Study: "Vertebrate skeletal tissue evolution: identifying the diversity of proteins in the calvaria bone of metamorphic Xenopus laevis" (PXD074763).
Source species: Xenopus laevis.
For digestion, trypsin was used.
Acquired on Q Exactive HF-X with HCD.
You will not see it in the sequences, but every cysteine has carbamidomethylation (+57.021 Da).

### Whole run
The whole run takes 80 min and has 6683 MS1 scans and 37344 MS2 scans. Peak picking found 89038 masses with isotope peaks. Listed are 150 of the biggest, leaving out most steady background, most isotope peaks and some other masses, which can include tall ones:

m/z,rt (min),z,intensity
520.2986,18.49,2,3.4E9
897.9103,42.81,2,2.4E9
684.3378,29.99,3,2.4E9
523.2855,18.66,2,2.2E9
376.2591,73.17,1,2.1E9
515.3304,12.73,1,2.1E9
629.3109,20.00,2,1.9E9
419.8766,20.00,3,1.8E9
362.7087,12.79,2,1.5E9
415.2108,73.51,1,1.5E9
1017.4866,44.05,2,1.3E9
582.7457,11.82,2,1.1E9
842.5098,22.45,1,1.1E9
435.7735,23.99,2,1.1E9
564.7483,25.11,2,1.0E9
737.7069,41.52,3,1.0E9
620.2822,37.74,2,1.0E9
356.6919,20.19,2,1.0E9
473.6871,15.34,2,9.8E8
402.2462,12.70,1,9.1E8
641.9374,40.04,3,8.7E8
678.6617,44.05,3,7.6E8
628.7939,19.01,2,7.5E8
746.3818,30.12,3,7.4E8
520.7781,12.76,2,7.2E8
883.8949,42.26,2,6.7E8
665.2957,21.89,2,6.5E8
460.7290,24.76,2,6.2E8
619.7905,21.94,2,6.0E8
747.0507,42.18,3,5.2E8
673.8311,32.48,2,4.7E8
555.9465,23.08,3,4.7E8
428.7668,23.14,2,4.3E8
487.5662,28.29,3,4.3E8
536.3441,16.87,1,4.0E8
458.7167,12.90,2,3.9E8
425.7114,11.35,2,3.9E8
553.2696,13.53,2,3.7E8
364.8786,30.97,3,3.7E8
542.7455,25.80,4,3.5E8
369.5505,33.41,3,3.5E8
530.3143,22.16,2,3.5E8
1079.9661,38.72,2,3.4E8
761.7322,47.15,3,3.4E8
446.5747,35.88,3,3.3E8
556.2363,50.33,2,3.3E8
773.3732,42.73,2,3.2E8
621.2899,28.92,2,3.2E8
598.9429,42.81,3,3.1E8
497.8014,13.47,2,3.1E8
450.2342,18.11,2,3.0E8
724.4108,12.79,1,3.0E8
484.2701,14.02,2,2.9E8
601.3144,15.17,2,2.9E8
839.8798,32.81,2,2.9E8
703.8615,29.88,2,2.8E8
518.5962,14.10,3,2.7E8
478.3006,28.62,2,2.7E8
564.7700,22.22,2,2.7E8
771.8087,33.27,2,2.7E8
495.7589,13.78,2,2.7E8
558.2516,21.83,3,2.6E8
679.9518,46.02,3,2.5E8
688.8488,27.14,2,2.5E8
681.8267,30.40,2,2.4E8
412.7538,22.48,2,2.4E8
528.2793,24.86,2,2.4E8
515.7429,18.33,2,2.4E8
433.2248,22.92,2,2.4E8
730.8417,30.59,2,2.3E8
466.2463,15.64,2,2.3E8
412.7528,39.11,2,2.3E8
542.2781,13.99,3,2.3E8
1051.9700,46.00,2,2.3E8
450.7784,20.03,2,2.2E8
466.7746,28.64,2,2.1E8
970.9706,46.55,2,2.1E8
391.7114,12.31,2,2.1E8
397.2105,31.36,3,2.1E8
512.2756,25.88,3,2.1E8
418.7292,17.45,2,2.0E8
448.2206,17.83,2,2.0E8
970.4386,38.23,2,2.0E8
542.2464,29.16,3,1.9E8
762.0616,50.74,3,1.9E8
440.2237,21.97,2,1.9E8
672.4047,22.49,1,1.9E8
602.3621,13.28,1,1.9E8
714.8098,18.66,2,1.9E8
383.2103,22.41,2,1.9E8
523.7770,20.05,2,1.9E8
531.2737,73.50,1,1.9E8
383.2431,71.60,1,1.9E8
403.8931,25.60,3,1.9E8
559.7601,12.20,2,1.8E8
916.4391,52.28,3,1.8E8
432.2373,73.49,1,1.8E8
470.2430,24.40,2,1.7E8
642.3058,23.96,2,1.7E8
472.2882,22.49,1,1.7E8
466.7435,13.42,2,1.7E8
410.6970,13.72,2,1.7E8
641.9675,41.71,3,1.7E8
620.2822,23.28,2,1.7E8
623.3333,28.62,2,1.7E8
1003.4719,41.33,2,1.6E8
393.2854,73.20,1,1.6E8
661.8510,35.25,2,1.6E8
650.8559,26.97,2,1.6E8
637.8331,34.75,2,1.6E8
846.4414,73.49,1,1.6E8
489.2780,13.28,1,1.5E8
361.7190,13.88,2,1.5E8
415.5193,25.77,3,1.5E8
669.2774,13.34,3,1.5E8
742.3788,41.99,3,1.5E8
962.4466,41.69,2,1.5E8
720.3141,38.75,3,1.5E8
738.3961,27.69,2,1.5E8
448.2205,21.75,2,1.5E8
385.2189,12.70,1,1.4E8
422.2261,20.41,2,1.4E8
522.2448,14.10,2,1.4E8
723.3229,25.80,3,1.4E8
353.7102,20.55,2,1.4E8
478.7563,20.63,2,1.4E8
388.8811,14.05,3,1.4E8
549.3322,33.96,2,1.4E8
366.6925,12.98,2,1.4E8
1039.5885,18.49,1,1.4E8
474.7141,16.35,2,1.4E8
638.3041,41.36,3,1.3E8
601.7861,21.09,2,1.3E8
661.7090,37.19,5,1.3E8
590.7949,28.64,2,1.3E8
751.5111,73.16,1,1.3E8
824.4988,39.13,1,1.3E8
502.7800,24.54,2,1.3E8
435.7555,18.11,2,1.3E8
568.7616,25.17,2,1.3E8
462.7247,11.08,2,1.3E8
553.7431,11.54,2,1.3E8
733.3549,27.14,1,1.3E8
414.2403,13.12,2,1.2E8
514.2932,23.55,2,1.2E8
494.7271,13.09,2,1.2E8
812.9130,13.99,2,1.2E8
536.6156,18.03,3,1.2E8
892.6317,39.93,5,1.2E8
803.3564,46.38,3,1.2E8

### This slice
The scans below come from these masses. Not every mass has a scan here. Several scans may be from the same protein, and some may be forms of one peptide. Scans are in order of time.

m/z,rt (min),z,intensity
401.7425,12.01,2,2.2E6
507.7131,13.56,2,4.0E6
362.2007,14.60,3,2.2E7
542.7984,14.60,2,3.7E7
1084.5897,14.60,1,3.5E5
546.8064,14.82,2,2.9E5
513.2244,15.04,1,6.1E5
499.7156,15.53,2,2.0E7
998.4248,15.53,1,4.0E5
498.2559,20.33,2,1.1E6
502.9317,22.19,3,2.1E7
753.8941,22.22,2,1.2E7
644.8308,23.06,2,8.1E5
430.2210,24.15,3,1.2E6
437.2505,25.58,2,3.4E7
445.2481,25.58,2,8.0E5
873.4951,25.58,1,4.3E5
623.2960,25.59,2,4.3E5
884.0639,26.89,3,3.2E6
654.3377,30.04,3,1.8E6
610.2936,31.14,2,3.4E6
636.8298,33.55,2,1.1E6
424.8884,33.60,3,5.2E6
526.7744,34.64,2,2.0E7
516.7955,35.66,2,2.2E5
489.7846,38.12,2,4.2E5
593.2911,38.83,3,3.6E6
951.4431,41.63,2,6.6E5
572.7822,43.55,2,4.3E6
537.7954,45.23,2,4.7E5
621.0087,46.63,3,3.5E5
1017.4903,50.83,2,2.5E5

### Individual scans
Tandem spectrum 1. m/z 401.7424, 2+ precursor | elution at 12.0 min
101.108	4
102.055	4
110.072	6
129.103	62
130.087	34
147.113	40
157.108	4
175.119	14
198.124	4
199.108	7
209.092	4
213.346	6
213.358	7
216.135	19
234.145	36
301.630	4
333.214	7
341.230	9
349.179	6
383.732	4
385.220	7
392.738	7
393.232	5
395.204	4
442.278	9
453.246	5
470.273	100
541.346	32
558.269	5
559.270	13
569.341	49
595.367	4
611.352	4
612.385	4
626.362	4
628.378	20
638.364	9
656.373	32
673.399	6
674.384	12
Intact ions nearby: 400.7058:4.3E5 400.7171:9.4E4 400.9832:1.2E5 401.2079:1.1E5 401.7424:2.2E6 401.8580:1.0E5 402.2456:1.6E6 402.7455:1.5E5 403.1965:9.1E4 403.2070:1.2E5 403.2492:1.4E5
Peptide matches:
- RLAEVSK | 0.95
Peak labels:
ion	m/z
b4	470.273
y1-H2O	129.103
b5	569.341
y1	147.113
y2	234.145
y1-NH3	130.087
b6	656.373
a5	541.346
a6	628.378
y2-H2O	216.135
b3	341.230
b6-H2O	638.364
a4	442.278
y3	333.214
p-H2O 2+	392.738
p-NH3 2+	393.232
b4-NH3	453.246
imm(E)	102.055
imm(K)	101.108

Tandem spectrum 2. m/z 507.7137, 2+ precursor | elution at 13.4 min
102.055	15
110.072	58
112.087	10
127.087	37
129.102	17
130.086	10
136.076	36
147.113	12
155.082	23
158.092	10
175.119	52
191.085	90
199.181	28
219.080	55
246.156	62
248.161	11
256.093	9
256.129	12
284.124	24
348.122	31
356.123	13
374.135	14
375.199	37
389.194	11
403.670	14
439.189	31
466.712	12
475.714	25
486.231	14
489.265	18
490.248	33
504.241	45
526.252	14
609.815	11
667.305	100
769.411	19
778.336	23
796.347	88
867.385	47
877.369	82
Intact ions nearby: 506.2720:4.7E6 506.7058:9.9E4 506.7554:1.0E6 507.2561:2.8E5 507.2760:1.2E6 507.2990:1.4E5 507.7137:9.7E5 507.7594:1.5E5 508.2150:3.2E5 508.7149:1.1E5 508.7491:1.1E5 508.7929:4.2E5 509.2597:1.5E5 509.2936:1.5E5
Peptide matches:
- M[+15.9949]AEYEEAR | 0.99
Peak labels:
ion	m/z
y5	667.305
a2	191.085
y6	796.347
y2	246.156
b2	219.080
y1	175.119
y7	867.385
y4	504.241
y3	375.199
imm(Y)	136.076
b3	348.122
p-CH4SO 2+	475.714
b3-CH4SO	284.124
y6-H2O	778.336
b2-CH4SO	155.082
imm(E)	102.055
y4-H2O	486.231
y1-NH3	158.092
imm(R-NH3)	112.087

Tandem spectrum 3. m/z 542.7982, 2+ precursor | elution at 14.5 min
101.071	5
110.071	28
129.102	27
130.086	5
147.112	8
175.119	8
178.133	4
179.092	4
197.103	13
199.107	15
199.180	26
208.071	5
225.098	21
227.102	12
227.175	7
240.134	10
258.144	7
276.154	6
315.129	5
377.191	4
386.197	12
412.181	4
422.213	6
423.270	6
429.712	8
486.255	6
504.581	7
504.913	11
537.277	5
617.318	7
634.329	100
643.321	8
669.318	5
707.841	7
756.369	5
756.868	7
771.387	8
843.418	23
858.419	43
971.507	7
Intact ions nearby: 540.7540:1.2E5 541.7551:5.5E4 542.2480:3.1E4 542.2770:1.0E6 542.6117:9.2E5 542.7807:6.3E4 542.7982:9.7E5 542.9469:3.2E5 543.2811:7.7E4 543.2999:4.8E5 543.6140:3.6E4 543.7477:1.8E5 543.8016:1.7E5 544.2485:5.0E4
Peptide matches:
- IISHPAYQR | 0.99
Peak labels:
ion	m/z
y5	634.329
y7	858.419
imm(H)	110.071
a2	199.180
internal SH	225.098
internal SH-CO	197.103
y6 2+	386.197
y1	175.119
y6	771.387
y7 2+	429.712
b2	227.175
y8	971.507
y8 2+	486.255
y4	537.277
imm(Q)	101.071

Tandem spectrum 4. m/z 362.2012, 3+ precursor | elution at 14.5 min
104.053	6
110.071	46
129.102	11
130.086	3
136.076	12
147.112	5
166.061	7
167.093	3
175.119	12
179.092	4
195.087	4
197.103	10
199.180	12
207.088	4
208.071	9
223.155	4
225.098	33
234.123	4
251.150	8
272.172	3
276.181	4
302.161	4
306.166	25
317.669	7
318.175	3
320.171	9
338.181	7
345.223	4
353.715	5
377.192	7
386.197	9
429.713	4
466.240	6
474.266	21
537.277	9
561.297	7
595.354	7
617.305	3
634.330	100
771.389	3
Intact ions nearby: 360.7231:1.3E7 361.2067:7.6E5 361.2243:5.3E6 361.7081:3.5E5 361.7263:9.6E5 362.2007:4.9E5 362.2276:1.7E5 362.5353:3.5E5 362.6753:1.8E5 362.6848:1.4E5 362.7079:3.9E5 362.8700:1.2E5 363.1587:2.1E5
Same neutral mass as scan 3, at another charge and at about the same time. Recurring here: that scan's y1, y4, y5, y6, y6 2+ and y7 2+.
Peptide matches:
- IISHPAYQR | 0.98
Peak labels:
ion	m/z
y5	634.330
imm(H)	110.071
internal SH	225.098
y1	175.119
imm(Y)	136.076
a2	199.180
internal SH-CO	197.103
y4	537.277
internal ISH-H2O	320.171
y6 2+	386.197
y5 2+	317.669
internal ISH	338.181
y3	466.240
y7 2+	429.713
internal SH-H2O	207.088
y6	771.389
y5-NH3	617.305

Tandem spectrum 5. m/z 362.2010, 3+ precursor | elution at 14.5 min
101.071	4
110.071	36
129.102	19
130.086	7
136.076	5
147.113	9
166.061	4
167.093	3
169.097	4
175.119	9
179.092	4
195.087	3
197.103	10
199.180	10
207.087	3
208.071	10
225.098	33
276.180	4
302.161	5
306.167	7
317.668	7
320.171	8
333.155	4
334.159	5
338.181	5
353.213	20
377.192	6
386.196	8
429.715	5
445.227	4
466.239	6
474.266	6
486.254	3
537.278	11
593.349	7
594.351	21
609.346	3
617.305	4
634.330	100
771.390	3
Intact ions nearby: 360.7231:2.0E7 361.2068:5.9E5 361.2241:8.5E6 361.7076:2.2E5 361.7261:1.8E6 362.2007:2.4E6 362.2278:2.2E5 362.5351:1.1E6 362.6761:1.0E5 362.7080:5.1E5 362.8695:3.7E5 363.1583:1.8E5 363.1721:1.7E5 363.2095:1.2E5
The same precursor as scan 4 and at about the same time. The peaks in common include that scan's y1, y3, y4, y5, y5 2+, y6, y6 2+ and y7 2+.
Peptide matches:
- IISHPAYQR | 0.98
Peak labels:
ion	m/z
y5	634.330
imm(H)	110.071
internal SH	225.098
y4	537.278
a2	199.180
internal SH-CO	197.103
y1	175.119
internal ISH-H2O	320.171
y6 2+	386.196
y5 2+	317.668
y3	466.239
internal ISH	338.181
imm(Y)	136.076
y7 2+	429.715
internal PA	169.097
y5-NH3	617.305
imm(Q)	101.071
y8 2+	486.254
y6	771.390
internal SH-H2O	207.087

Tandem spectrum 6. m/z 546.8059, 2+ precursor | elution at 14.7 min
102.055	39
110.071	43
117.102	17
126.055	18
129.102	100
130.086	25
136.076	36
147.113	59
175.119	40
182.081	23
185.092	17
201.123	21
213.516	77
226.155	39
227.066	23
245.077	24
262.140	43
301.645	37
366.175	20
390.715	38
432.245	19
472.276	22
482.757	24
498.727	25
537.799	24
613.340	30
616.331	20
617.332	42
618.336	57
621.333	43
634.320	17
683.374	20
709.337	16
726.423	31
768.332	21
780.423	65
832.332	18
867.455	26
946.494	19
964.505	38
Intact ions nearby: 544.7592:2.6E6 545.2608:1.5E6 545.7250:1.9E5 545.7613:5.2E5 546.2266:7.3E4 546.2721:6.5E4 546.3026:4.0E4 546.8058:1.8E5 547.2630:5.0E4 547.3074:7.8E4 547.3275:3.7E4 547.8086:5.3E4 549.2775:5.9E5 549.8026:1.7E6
Peptide matches:
- KPSPPNPIDK | 0.99
Peak labels:
ion	m/z
y1-H2O	129.102
y7	780.423
y1	147.113
b6	621.333
y2	262.140
b2	226.155
y7 2+	390.715
y9	964.505
y8	867.455
y1-NH3	130.086
p-H2O 2+	537.799
y9 2+	482.757
y4	472.276
y6	683.374
b9	946.494
internal PPNPID	634.320

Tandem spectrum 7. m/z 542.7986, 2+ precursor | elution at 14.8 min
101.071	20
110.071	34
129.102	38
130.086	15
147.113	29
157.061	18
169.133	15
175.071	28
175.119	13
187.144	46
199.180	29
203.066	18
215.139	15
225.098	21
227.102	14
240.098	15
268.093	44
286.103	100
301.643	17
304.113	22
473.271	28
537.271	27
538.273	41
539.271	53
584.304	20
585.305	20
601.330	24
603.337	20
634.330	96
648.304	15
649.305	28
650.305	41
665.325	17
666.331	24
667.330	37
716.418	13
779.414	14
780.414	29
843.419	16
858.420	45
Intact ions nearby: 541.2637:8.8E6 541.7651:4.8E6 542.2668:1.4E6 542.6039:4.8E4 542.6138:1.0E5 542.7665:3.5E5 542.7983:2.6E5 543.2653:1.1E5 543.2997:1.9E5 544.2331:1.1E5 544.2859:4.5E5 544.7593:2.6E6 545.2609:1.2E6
Same precursor as scan 3 and at about the same time. Recurring here: that scan's y1, y4, y5 and y7.
Peptide matches:
- IISHPAYQR | 0.95
Peak labels:
ion	m/z
y5	634.330
y7	858.420
imm(H)	110.071
a2	199.180
y4	537.271
imm(Q)	101.071
y1	175.119

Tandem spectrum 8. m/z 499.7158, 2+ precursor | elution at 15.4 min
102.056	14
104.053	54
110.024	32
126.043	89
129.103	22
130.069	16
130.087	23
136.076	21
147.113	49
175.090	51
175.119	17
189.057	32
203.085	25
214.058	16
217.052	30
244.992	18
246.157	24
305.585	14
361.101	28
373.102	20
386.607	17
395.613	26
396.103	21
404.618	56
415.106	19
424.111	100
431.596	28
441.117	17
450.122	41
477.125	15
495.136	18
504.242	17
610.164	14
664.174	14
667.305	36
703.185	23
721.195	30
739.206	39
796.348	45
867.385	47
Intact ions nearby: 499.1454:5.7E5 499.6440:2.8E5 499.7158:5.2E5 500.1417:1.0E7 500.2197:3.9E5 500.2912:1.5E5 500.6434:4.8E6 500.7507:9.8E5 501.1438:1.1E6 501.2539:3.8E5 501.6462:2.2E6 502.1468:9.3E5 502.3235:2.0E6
Relative to scan 2, the neutral mass is about 16.00 Da lighter. The peaks in common include scan 2's y1, y2, y4, y5, y6 and y7. Moved by the same mass: that scan's b2 to 203.085.
Peptide matches:
- MAEYEEAR | 0.99
Peak labels:
ion	m/z
imm(M)	104.053
a2	175.090
y7	867.385
y6	796.348
y5	667.305
b2	203.085
y2	246.157
imm(Y)	136.076
y4	504.242
y1	175.119
imm(E)	102.056

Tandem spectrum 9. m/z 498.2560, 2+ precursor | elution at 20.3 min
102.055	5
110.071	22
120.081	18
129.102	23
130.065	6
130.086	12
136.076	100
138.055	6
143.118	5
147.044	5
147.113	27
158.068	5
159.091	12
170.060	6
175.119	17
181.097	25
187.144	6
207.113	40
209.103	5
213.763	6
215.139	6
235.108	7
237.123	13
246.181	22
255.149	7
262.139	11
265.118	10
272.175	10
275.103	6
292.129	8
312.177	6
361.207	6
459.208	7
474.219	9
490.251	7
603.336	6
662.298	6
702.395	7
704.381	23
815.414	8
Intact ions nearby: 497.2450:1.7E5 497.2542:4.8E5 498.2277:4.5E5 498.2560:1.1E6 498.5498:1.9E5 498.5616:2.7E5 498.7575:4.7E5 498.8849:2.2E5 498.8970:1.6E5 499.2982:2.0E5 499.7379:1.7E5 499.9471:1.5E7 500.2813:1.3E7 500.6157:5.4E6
Peptide matches:
- YQTLEDVK | 0.99
Peak labels:
ion	m/z
imm(Y)	136.076
y1	147.113
y1-H2O	129.102
y6	704.381
y2	246.181
y1-NH3	130.086
y7-NH3	815.414
b2	292.129
internal TLED	459.208
y4	490.251
b2-NH3	275.103
internal TL	215.139
y3	361.207
internal TL-CO	187.144
y5	603.336
imm(E)	102.055

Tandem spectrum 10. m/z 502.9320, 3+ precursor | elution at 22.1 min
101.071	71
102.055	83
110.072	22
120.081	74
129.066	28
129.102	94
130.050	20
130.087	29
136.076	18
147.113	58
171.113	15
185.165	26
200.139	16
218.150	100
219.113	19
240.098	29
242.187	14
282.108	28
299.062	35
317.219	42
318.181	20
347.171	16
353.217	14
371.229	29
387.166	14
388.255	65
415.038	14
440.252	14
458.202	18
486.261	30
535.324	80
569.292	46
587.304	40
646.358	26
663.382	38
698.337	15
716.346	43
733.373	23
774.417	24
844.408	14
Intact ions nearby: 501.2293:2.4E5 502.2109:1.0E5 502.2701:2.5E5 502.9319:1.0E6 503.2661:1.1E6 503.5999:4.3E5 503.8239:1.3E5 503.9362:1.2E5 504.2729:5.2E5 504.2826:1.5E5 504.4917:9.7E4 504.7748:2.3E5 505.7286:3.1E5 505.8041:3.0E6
Peptide matches:
- KLEDTEQQFAVAK | 0.99
Peak labels:
ion	m/z
y2	218.150
y1-H2O	129.102
imm(E)	102.055
y5	535.324
imm(F)	120.081
imm(Q)	101.071
y4	388.255
y1	147.113
b5-H2O	569.292
b6	716.346
y3	317.219
b5	587.304
y6	663.382
b4	486.261
b3	371.229
y1-NH3	130.087
y6-NH3	646.358
y7-NH3	774.417
internal FAV	318.181
internal FA	219.113
y2-H2O	200.139
internal QFA	347.171
internal AV	171.113
b6-H2O	698.337
b3-H2O	353.217
b7	844.408
b2	242.187

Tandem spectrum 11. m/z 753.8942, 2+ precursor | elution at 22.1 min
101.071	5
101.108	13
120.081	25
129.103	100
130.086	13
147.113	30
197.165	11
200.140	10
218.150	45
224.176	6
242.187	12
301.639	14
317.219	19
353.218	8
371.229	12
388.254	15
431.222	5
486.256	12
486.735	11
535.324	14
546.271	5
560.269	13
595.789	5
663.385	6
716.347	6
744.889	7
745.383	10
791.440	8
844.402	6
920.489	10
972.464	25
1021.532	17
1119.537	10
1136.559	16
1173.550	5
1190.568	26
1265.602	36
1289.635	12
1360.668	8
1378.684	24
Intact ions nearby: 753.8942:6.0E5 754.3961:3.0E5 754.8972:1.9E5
Same neutral mass as scan 10, at another charge and at about the same time. The peaks in common include that scan's b6, b7, y1, y2, y3, y4, y5 and y6.
Peptide matches:
- KLEDTEQQFAVAK | 0.99
Peak labels:
ion	m/z
y1-H2O	129.103
y2	218.150
y11	1265.602
y1	147.113
b10	1190.568
b8	972.464
imm(F)	120.081
y12	1378.684
y3	317.219
y9	1021.532
y10	1136.559
y4	388.254
y5	535.324
a1	101.108
b9 2+	560.269
y1-NH3	130.086
b2	242.187
b4	486.256
b3	371.229
b11	1289.635
b8 2+	486.735
p-NH3 2+	745.383
b9	1119.537
y2-H2O	200.140
y8	920.489
y7	791.440
b3-H2O	353.218
b12	1360.668
p-H2O 2+	744.889
b7	844.402
y6	663.385
b2-H2O	224.176
b6	716.347
b10 2+	595.789
imm(Q)	101.071
b10-NH3	1173.550

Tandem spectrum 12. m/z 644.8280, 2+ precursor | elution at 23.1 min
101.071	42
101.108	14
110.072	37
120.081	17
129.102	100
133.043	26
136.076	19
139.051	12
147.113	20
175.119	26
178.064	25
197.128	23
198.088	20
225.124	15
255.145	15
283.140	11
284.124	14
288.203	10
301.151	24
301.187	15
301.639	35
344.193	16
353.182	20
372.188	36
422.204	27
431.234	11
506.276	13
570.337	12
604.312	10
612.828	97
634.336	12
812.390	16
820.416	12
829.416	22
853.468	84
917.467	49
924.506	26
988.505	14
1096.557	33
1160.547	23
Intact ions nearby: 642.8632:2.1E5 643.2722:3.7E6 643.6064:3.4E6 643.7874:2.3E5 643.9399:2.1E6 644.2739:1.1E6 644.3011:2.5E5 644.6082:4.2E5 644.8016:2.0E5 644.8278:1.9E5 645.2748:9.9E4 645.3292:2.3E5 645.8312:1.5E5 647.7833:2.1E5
Peptide matches:
- KGDAPWQAM[+15.9949]LR | 0.99
Peak labels:
ion	m/z
p-CH4SO 2+	612.828
y7-CH4SO	853.468
y7	917.467
imm(Q)	101.071
b4	372.188
y10-CH4SO	1096.557
y8-CH4SO	924.506
y1	175.119
b3	301.151
y10	1160.547
a4	344.193
a1	101.108
y8	988.505
b3-NH3	284.124
y4	506.276
y5-CH4SO	570.337
y6	820.416
y5	634.336
b3-H2O	283.140
y2	288.203

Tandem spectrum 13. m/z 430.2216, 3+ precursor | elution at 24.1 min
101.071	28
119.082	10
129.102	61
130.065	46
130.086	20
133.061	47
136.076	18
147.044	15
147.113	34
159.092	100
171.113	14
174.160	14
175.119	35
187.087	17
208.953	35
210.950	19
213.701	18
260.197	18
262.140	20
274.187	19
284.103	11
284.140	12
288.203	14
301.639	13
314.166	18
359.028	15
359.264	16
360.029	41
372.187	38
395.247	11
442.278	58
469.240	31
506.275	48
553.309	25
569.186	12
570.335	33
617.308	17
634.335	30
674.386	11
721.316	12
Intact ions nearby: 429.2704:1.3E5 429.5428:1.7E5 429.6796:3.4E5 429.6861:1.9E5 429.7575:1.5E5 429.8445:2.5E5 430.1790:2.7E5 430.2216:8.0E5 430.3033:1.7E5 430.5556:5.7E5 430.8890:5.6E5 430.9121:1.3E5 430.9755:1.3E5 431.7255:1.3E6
Same neutral mass as scan 12, at another charge. Recurring here: scan 12's b4, y1, y2, y4 and y5.
Peptide matches:
- KGDAPWQAM[+15.9949]LR | 0.99
Peak labels:
ion	m/z
imm(W)	159.092
y4-CH4SO	442.278
y4	506.275
b4	372.187
y1	175.119
y5-CH4SO	570.335
b5	469.240
y5	634.335
imm(Q)	101.071
y5-NH3	617.308
y2	288.203

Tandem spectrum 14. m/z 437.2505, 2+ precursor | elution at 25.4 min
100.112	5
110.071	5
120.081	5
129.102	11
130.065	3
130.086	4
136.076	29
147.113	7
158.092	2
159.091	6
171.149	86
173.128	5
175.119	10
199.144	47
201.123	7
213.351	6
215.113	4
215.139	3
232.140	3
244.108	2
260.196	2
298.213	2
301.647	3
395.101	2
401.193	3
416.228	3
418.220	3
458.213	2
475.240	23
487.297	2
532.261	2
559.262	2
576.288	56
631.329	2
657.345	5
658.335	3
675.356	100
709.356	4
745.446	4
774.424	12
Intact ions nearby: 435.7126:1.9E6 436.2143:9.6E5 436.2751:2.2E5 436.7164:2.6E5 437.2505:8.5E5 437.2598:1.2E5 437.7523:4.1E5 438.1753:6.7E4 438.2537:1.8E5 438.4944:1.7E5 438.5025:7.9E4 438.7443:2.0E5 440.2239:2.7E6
Peptide matches:
- VVVTGWGR | 0.99
Peak labels:
ion	m/z
y6	675.356
a2	171.149
y5	576.288
b2	199.144
y4	475.240
y7	774.424
y1	175.119
internal VT	201.123
imm(W)	159.091
y6-H2O	657.345
internal VT-CO	173.128
y2-NH3	215.113
y3	418.220
y3-NH3	401.193
y2	232.140
y6-NH3	658.335
y1-NH3	158.092
y5-NH3	559.262
y4-NH3	458.213
b3	298.213
internal GW	244.108

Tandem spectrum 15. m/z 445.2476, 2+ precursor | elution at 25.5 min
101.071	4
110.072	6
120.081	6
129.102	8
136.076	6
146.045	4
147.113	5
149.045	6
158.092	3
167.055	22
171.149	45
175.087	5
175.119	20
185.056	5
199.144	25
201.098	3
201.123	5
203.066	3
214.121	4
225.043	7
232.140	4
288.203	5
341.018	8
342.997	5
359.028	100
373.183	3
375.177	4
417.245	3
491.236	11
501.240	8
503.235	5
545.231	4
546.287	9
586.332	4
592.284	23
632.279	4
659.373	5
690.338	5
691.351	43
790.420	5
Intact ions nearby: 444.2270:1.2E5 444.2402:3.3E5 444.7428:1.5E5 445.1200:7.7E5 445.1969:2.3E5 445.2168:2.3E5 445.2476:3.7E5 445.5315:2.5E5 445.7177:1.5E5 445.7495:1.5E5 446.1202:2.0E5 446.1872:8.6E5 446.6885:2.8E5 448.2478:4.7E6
Relative to scan 14, this peptide measures about 15.99 Da heavier. Recurring here: that scan's b2, y1 and y2. Shifted by that mass: that scan's y4 to 491.236, y5 to 592.284, y6 to 691.351, y7 to 790.420.
Peptide matches:
- VVVTGW[+15.9949]GR | 0.75
Peak labels:
ion	m/z
a2	171.149
y6	691.351
b2	199.144
y5	592.284
y1	175.119
y4	491.236
y7	790.420
y2	232.140
y1-NH3	158.092

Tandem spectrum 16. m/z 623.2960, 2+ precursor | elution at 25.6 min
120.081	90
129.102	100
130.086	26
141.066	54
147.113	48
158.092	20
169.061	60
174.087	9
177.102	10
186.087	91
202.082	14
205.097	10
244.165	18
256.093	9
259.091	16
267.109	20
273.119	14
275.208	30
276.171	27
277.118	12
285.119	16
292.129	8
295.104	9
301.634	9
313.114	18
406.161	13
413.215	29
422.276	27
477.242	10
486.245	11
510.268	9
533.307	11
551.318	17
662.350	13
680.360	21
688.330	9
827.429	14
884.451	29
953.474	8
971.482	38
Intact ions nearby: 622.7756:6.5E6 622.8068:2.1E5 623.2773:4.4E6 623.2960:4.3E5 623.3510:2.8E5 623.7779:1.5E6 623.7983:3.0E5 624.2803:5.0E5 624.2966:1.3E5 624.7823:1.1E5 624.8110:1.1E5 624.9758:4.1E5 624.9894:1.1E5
Peptide matches:
- EELDEIASDPK | 0.90
Peak labels:
ion	m/z
y1-H2O	129.102
y1	147.113
y1-NH3	130.086
y2	244.165
b2	259.091

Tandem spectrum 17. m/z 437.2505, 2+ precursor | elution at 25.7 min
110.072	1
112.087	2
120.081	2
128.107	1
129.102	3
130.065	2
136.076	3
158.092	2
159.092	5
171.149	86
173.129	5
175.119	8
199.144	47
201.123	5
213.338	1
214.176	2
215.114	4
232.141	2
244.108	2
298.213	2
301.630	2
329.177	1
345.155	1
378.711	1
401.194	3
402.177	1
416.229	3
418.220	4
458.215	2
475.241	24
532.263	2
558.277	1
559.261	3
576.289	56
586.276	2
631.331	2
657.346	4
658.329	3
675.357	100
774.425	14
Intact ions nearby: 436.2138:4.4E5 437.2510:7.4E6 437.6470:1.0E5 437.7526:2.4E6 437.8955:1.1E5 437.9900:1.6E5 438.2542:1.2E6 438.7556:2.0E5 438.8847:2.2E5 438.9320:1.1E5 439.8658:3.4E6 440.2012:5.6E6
The same precursor as scan 14 and at about the same time. The peaks in common include scan 14's b3, y1, y2, y3, y4, y5, y6 and y7.
Peptide matches:
- VVVTGWGR | 0.99
Peak labels:
ion	m/z
y6	675.357
a2	171.149
y5	576.289
b2	199.144
y4	475.241
y7	774.425
y1	175.119
internal VT-CO	173.129
internal VT	201.123
imm(W)	159.092
y6-H2O	657.346
y3	418.220
y2-NH3	215.114
y6-NH3	658.329
y3-NH3	401.194
y5-NH3	559.261
y4-NH3	458.215
b3	298.213
y1-NH3	158.092
y2	232.141
internal GW	244.108
imm(R-NH3)	112.087
internal TGWG	402.177
y6-H2O 2+	329.177
internal TGW	345.155
y7-H2O 2+	378.711
y5-H2O	558.277

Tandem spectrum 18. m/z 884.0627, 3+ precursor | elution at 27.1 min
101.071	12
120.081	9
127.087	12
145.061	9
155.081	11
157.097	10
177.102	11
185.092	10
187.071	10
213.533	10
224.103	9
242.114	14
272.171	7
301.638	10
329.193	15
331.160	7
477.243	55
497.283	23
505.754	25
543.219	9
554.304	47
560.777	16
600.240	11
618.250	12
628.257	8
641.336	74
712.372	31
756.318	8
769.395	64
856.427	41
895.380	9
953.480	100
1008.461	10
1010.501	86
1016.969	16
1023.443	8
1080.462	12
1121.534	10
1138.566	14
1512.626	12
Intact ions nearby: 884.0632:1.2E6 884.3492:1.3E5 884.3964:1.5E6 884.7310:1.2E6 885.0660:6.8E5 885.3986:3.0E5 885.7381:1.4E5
Peptide matches: unknown

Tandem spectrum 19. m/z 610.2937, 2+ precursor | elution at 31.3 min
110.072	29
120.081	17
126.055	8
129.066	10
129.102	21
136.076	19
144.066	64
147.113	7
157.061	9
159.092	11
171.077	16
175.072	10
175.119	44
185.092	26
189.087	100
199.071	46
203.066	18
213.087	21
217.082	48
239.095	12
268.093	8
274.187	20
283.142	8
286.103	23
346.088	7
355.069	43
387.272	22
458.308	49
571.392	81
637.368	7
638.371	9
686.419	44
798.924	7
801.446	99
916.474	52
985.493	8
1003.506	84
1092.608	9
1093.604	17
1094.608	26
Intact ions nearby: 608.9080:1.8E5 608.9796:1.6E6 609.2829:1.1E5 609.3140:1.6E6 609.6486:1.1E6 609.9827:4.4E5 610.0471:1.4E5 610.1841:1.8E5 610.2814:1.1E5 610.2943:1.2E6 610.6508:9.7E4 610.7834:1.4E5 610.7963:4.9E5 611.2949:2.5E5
Peptide matches:
- DTSDN[+0.9840]DIALVR | 0.99
Peak labels:
ion	m/z
a2	189.087
y7	801.446
y9	1003.506
y5	571.392
y8	916.474
y4	458.308
b2	217.082
b2-H2O	199.071
y6	686.419
y1	175.119
b3-H2O	286.103
y3	387.272
y2	274.187
internal SD	203.066
internal SD-CO	175.072
y9-H2O	985.493
internal DN[+0.9840]D	346.088

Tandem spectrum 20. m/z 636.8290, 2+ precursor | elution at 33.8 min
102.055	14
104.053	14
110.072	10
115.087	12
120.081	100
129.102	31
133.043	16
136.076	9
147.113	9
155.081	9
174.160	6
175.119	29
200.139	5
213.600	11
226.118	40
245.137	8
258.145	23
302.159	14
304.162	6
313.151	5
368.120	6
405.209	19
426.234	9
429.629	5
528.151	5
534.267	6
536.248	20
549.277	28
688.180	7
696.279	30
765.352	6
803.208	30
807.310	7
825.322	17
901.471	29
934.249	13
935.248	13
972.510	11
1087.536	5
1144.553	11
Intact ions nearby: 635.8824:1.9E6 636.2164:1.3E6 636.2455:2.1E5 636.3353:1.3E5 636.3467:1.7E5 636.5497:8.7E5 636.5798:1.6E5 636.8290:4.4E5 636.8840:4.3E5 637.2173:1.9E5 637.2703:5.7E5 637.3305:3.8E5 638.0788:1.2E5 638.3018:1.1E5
Against scan 12, the neutral mass is about 16.00 Da lighter. Shared peaks include scan 12's y1. Shifted by that mass: that scan's y7 to 901.471, y8 to 972.510, y10 to 1144.553.
Peptide matches:
- KGDAPWQAMLR | 0.99
Peak labels:
ion	m/z
b5-H2O 2+	226.118
y7	901.471
y1	175.119
imm(M)	104.053
y8	972.510
y10	1144.553
y9	1087.536
Probable second peptide in the scan: DCCHDDMFECMTER, 3+, precursor 635.88. Ions: y2 304.162, y3 405.209, y4 536.248, b5 688.180, y5 696.279, b6 803.208, y6 825.322, b7 934.249

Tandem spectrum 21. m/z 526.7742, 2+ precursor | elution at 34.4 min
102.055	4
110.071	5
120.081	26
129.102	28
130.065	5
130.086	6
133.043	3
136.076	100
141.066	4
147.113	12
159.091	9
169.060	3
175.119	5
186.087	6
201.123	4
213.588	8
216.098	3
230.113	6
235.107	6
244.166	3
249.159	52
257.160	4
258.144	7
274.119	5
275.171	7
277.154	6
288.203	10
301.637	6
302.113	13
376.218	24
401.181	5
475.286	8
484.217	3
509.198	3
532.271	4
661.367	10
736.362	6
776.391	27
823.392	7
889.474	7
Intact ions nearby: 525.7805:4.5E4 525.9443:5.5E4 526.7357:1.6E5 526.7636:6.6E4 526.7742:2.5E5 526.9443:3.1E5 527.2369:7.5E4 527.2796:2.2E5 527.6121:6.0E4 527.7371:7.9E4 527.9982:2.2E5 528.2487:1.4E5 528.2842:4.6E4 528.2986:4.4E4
Peptide matches:
- YLDWVTQK | 0.99
Peak labels:
ion	m/z
imm(Y)	136.076
a2	249.159
y1-H2O	129.102
y6	776.391
y3	376.218
internal DW	302.113
y1	147.113
y5	661.367
imm(W)	159.091
y4	475.286
y7	889.474
y2	275.171
y2-NH3	258.144
internal TQ	230.113
b2	277.154
y1-NH3	130.086
internal DWV	401.181
internal DW-CO	274.119
y2-H2O	257.160
internal VT	201.123

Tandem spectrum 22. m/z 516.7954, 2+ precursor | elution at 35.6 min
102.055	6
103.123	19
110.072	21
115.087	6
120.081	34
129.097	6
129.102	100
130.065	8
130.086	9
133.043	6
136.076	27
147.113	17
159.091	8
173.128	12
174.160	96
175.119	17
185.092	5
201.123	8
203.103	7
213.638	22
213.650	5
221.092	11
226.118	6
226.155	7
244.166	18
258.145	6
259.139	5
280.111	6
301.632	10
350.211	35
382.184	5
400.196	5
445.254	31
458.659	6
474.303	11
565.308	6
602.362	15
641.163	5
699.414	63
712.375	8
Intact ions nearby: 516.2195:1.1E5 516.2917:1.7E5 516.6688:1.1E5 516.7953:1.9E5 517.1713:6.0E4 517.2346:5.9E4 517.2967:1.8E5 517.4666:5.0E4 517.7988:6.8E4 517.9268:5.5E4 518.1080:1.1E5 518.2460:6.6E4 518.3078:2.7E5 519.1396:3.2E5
Peptide matches:
- YGIPQVSLR | 0.99
Peak labels:
ion	m/z
y6	699.414
y6 2+	350.211
imm(Y)	136.076
y1	175.119
y5	602.362
b2	221.092
y4	474.303

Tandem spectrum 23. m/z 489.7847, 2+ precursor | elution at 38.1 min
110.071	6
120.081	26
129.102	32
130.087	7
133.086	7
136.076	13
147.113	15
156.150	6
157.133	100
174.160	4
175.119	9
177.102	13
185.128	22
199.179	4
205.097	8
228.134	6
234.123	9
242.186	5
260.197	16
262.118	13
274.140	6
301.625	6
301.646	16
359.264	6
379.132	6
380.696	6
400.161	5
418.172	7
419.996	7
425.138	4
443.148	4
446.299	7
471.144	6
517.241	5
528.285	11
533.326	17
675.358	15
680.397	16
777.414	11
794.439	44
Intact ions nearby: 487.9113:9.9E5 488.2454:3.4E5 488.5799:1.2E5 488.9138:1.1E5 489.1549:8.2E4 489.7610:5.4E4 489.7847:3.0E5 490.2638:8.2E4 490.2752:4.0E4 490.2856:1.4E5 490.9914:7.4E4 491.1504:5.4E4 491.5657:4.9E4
Peptide matches:
- ALNFSSVLK | 0.99
Peak labels:
ion	m/z
a2	157.133
y7	794.439
y1-H2O	129.102
imm(F)	120.081
b2	185.128
y5	533.326
y6	680.397
y2	260.197
y1	147.113
internal NF	262.118
y7-NH3	777.414
internal NF-CO	234.123
y4	446.299
y1-NH3	130.087
internal SSV	274.140
y3	359.264
internal LN	228.134
y2-H2O	242.186

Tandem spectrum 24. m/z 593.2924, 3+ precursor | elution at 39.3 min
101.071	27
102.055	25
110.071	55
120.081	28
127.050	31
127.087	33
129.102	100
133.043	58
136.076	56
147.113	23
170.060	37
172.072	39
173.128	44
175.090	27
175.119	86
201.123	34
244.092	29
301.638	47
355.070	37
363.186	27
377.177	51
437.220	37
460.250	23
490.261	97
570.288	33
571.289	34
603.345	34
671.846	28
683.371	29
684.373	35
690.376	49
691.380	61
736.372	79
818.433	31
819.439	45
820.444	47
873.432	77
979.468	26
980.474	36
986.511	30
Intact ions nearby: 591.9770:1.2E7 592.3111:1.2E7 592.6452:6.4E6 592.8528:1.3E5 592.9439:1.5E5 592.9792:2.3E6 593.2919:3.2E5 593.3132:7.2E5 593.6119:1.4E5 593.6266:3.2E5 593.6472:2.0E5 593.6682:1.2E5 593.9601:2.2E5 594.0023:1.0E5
Peptide matches:
- GNTYDQLLHGLNYNR | 0.90
Peak labels:
ion	m/z
y1	175.119
y6	736.372
y7	873.432
imm(Y)	136.076
imm(H)	110.071
b2	172.072
y7 2+	437.220
y8	986.511
y11 2+	671.846
imm(Q)	101.071
Probable second peptide in the scan: KSPQELLCGASLISDR, 3+, precursor 591.98. Ions: y3 377.177, y4 490.261, b5 570.288, y5 603.345, b6 683.371, y6 690.376, y8 818.433

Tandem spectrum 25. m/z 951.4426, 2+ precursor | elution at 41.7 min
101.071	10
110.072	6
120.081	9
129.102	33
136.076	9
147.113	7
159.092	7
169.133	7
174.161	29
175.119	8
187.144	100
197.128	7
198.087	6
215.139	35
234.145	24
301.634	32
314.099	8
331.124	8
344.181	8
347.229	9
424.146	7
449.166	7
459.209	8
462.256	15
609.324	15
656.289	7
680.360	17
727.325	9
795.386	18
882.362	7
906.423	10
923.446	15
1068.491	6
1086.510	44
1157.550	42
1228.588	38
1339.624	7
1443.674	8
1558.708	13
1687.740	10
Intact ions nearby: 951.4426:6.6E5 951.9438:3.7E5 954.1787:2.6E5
Peptide matches:
- TIEDSQAAYQDAFDISK | 0.99
Peak labels:
ion	m/z
a2	187.144
y9	1086.510
y10	1157.550
y11	1228.588
b2	215.139
y1-H2O	129.102
y2	234.145
y7	795.386
y6	680.360
y8	923.446
y4	462.256
y5	609.324
y14	1558.708
y15	1687.740
imm(Q)	101.071
y8-NH3	906.423
imm(Y)	136.076
b7-H2O	727.325
y3	347.229
imm(F)	120.081
b3	344.181
y13	1443.674
b4	459.209
internal DSQ	331.124
b2-H2O	197.128
y1	147.113
internal DAFD	449.166
b6-H2O	656.289
y12-NH3	1339.624
y9-H2O	1068.491

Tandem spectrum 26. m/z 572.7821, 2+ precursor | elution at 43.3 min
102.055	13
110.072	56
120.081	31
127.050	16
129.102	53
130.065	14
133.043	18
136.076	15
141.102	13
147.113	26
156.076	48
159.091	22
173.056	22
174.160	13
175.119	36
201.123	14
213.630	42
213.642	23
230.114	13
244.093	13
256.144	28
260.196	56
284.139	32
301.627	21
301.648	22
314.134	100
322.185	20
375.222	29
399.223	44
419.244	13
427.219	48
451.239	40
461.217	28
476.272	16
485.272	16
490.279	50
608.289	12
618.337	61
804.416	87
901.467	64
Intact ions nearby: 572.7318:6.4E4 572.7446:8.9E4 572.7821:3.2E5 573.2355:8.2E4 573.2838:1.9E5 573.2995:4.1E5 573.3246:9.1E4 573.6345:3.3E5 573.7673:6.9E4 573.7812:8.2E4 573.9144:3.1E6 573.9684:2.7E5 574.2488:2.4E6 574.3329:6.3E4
Peptide matches:
- GDAPWQAMLR | 0.99
Peak labels:
ion	m/z
y6	804.416
y7	901.467
y5	618.337
y4	490.279
y7 2+	451.239
y1	175.119
b2	173.056
imm(W)	159.091
b3	244.093
y3	419.244

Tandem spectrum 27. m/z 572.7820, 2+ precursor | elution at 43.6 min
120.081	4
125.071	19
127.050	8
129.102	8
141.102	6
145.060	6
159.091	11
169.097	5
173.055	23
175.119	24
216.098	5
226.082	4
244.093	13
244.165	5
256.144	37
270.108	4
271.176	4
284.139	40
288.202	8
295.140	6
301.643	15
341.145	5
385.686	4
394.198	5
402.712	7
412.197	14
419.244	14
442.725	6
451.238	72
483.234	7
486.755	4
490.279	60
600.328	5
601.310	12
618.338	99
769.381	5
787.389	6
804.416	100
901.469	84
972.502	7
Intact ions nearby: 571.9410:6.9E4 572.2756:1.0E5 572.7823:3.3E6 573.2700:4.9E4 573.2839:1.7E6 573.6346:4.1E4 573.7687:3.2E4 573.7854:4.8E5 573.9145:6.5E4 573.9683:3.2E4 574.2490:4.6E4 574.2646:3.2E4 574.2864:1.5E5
The same precursor as scan 26 and at about the same time. Shared peaks include that scan's b3, y1, y3, y4, y5, y6, y7 and y7 2+.
Peptide matches:
- GDAPWQAMLR | 0.99
Peak labels:
ion	m/z
y6	804.416
y5	618.338
y7	901.469
y7 2+	451.238
y4	490.279
internal PW	284.139
internal PW-CO	256.144
y1	175.119
b2	173.055
y3	419.244
internal PWQ	412.197
b3	244.093
y5-NH3	601.310
imm(W)	159.091
y2	288.202
internal APWQ	483.234
y6 2+	402.712
y8	972.502
y7-NH3 2+	442.725
a2	145.060
internal AP-CO	141.102
y6-NH3	787.389
internal AP	169.097
y6-NH3 2+	394.198
b4	341.145
a3	216.098
b3-H2O	226.082
y2-NH3	271.176
y8 2+	486.755

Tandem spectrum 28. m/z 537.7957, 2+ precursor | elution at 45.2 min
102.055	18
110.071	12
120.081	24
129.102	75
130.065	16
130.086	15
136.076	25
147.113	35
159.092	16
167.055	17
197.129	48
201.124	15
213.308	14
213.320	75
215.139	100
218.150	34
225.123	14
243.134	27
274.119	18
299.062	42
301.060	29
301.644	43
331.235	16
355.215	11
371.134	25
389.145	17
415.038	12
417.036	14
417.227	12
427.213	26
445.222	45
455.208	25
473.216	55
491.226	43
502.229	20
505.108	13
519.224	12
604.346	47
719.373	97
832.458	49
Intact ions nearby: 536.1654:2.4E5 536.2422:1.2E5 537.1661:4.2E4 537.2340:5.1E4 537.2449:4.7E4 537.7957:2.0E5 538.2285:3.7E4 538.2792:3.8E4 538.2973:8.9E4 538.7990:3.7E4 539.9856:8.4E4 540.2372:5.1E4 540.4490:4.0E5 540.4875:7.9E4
Peptide matches:
- ELIDSWLAK | 0.95
Peak labels:
ion	m/z
a2	215.139
y6	719.373
y1-H2O	129.102
y7	832.458
y5	604.346
y1	147.113
y2	218.150
b2	243.134
internal DSW-H2O	371.134
internal IDSW	502.229
a1	102.055
internal DSW	389.145
imm(W)	159.092
y3	331.235
y1-NH3	130.086
y2-NH3	201.124
b2-H2O	225.123

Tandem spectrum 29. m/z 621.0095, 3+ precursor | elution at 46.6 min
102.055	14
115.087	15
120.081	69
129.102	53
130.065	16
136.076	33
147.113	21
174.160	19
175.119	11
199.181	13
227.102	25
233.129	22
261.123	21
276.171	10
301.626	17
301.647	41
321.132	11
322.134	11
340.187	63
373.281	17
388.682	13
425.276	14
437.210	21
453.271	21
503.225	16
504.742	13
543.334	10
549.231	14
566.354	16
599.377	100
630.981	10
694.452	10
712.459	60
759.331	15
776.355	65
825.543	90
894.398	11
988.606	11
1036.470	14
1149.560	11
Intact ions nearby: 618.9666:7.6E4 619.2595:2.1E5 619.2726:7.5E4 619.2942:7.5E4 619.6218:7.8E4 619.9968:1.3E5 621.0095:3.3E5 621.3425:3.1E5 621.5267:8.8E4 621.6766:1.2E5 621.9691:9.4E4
Peptide matches:
- FKEQENPYLLPELLK | 0.99
Peak labels:
ion	m/z
y5	599.377
y7	825.543
imm(F)	120.081
b6	776.355
internal LPE	340.187
y6	712.459
y1-H2O	129.102
imm(Y)	136.076
internal PE	227.102
internal PY-CO	233.129
b7 2+	437.210
internal LLPE	453.271
internal PY	261.123
y1	147.113
y3	373.281
b6-NH3	759.331
b8	1036.470
imm(E)	102.055
b6 2+	388.682
b9	1149.560
y8	988.606
y6-H2O	694.452
b2	276.171
y9 2+	543.334

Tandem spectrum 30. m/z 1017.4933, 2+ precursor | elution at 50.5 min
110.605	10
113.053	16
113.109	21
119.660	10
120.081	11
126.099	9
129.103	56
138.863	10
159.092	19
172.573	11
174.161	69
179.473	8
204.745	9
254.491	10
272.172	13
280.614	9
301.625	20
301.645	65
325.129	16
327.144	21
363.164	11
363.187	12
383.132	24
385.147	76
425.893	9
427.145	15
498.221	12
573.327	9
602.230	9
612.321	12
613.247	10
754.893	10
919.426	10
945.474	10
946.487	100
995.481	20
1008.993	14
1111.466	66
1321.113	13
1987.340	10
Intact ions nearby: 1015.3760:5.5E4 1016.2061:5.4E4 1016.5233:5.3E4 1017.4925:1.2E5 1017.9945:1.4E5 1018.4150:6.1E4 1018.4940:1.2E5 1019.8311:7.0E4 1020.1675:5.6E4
Peptide matches: not identified

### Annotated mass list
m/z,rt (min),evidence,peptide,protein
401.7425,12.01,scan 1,RLAEVSK,proc.L
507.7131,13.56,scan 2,M[+15.9949]AEYEEAR,proc.L
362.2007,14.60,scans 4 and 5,IISHPAYQR,proc.L
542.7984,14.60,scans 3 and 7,IISHPAYQR,proc.L
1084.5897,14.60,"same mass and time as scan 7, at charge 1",IISHPAYQR,proc.L
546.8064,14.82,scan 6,KPSPPNPIDK,Lipocalin/cytosolic fatty-acid binding domain-containing protein (A0A974C2A3)
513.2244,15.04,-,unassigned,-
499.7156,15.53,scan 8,MAEYEEAR,proc.L
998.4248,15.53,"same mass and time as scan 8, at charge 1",MAEYEEAR,proc.L
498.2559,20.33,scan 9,YQTLEDVK,col22a1.L
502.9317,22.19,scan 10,KLEDTEQQFAVAK,proc.L
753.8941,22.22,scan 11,KLEDTEQQFAVAK,proc.L
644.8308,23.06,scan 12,KGDAPWQAM[+15.9949]LR,proc.L
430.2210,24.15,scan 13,KGDAPWQAM[+15.9949]LR,proc.L
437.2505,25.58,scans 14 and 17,VVVTGWGR,proc.L
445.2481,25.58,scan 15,VVVTGW[+15.9949]GR (uncertain),"proc.L, if the peptide is right"
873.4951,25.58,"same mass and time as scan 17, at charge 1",VVVTGWGR,proc.L
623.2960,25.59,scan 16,EELDEIASDPK,col22a1.L
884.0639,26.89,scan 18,unassigned,-
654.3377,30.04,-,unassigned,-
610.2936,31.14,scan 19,DTSDN[+0.9840]DIALVR,proc.L
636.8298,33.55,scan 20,KGDAPWQAMLR,proc.L
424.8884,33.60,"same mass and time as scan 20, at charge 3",KGDAPWQAMLR,proc.L
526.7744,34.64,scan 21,YLDWVTQK,proc.L
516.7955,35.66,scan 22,YGIPQVSLR,col22a1.L
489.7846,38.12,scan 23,ALNFSSVLK,proc.L
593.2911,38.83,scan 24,GNTYDQLLHGLNYNR,Serpin domain-containing protein (A0A974C830)
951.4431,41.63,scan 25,TIEDSQAAYQDAFDISK,ywhaq.L
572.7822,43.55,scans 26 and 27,GDAPWQAMLR,proc.L
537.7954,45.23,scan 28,ELIDSWLAK,Serpin domain-containing protein (A0A974C830)
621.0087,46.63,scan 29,FKEQENPYLLPELLK,Serpin domain-containing protein (A0A974C830)
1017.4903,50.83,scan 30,unassigned,-

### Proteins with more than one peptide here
- Scans 1, 2, 3, 4, 5, 7, 8, 10, 11, 12, 13, 14, 17, 19, 20, 21, 23, 26 and 27: 10 peptides of Vitamin K-dependent protein C (proc.L, A0A8J0VAB2). These scans cover residues 210-220, 261-293, 326-333, 338-346 and 426-448 of its 462 residues. Scan 15 may belong here too.
- Scans 9, 16 and 22: 3 peptides of VWFA domain-containing protein (col22a1.L, A0A974CQP9). These scans cover residues 96-103, 184-194 and 320-328 of its 1620 residues.
- Scans 24, 28 and 29: 3 peptides of Serpin domain-containing protein (XELAEV_18039571mg, A0A974C830). These scans cover residues 113-142 and 314-322 of its 438 residues.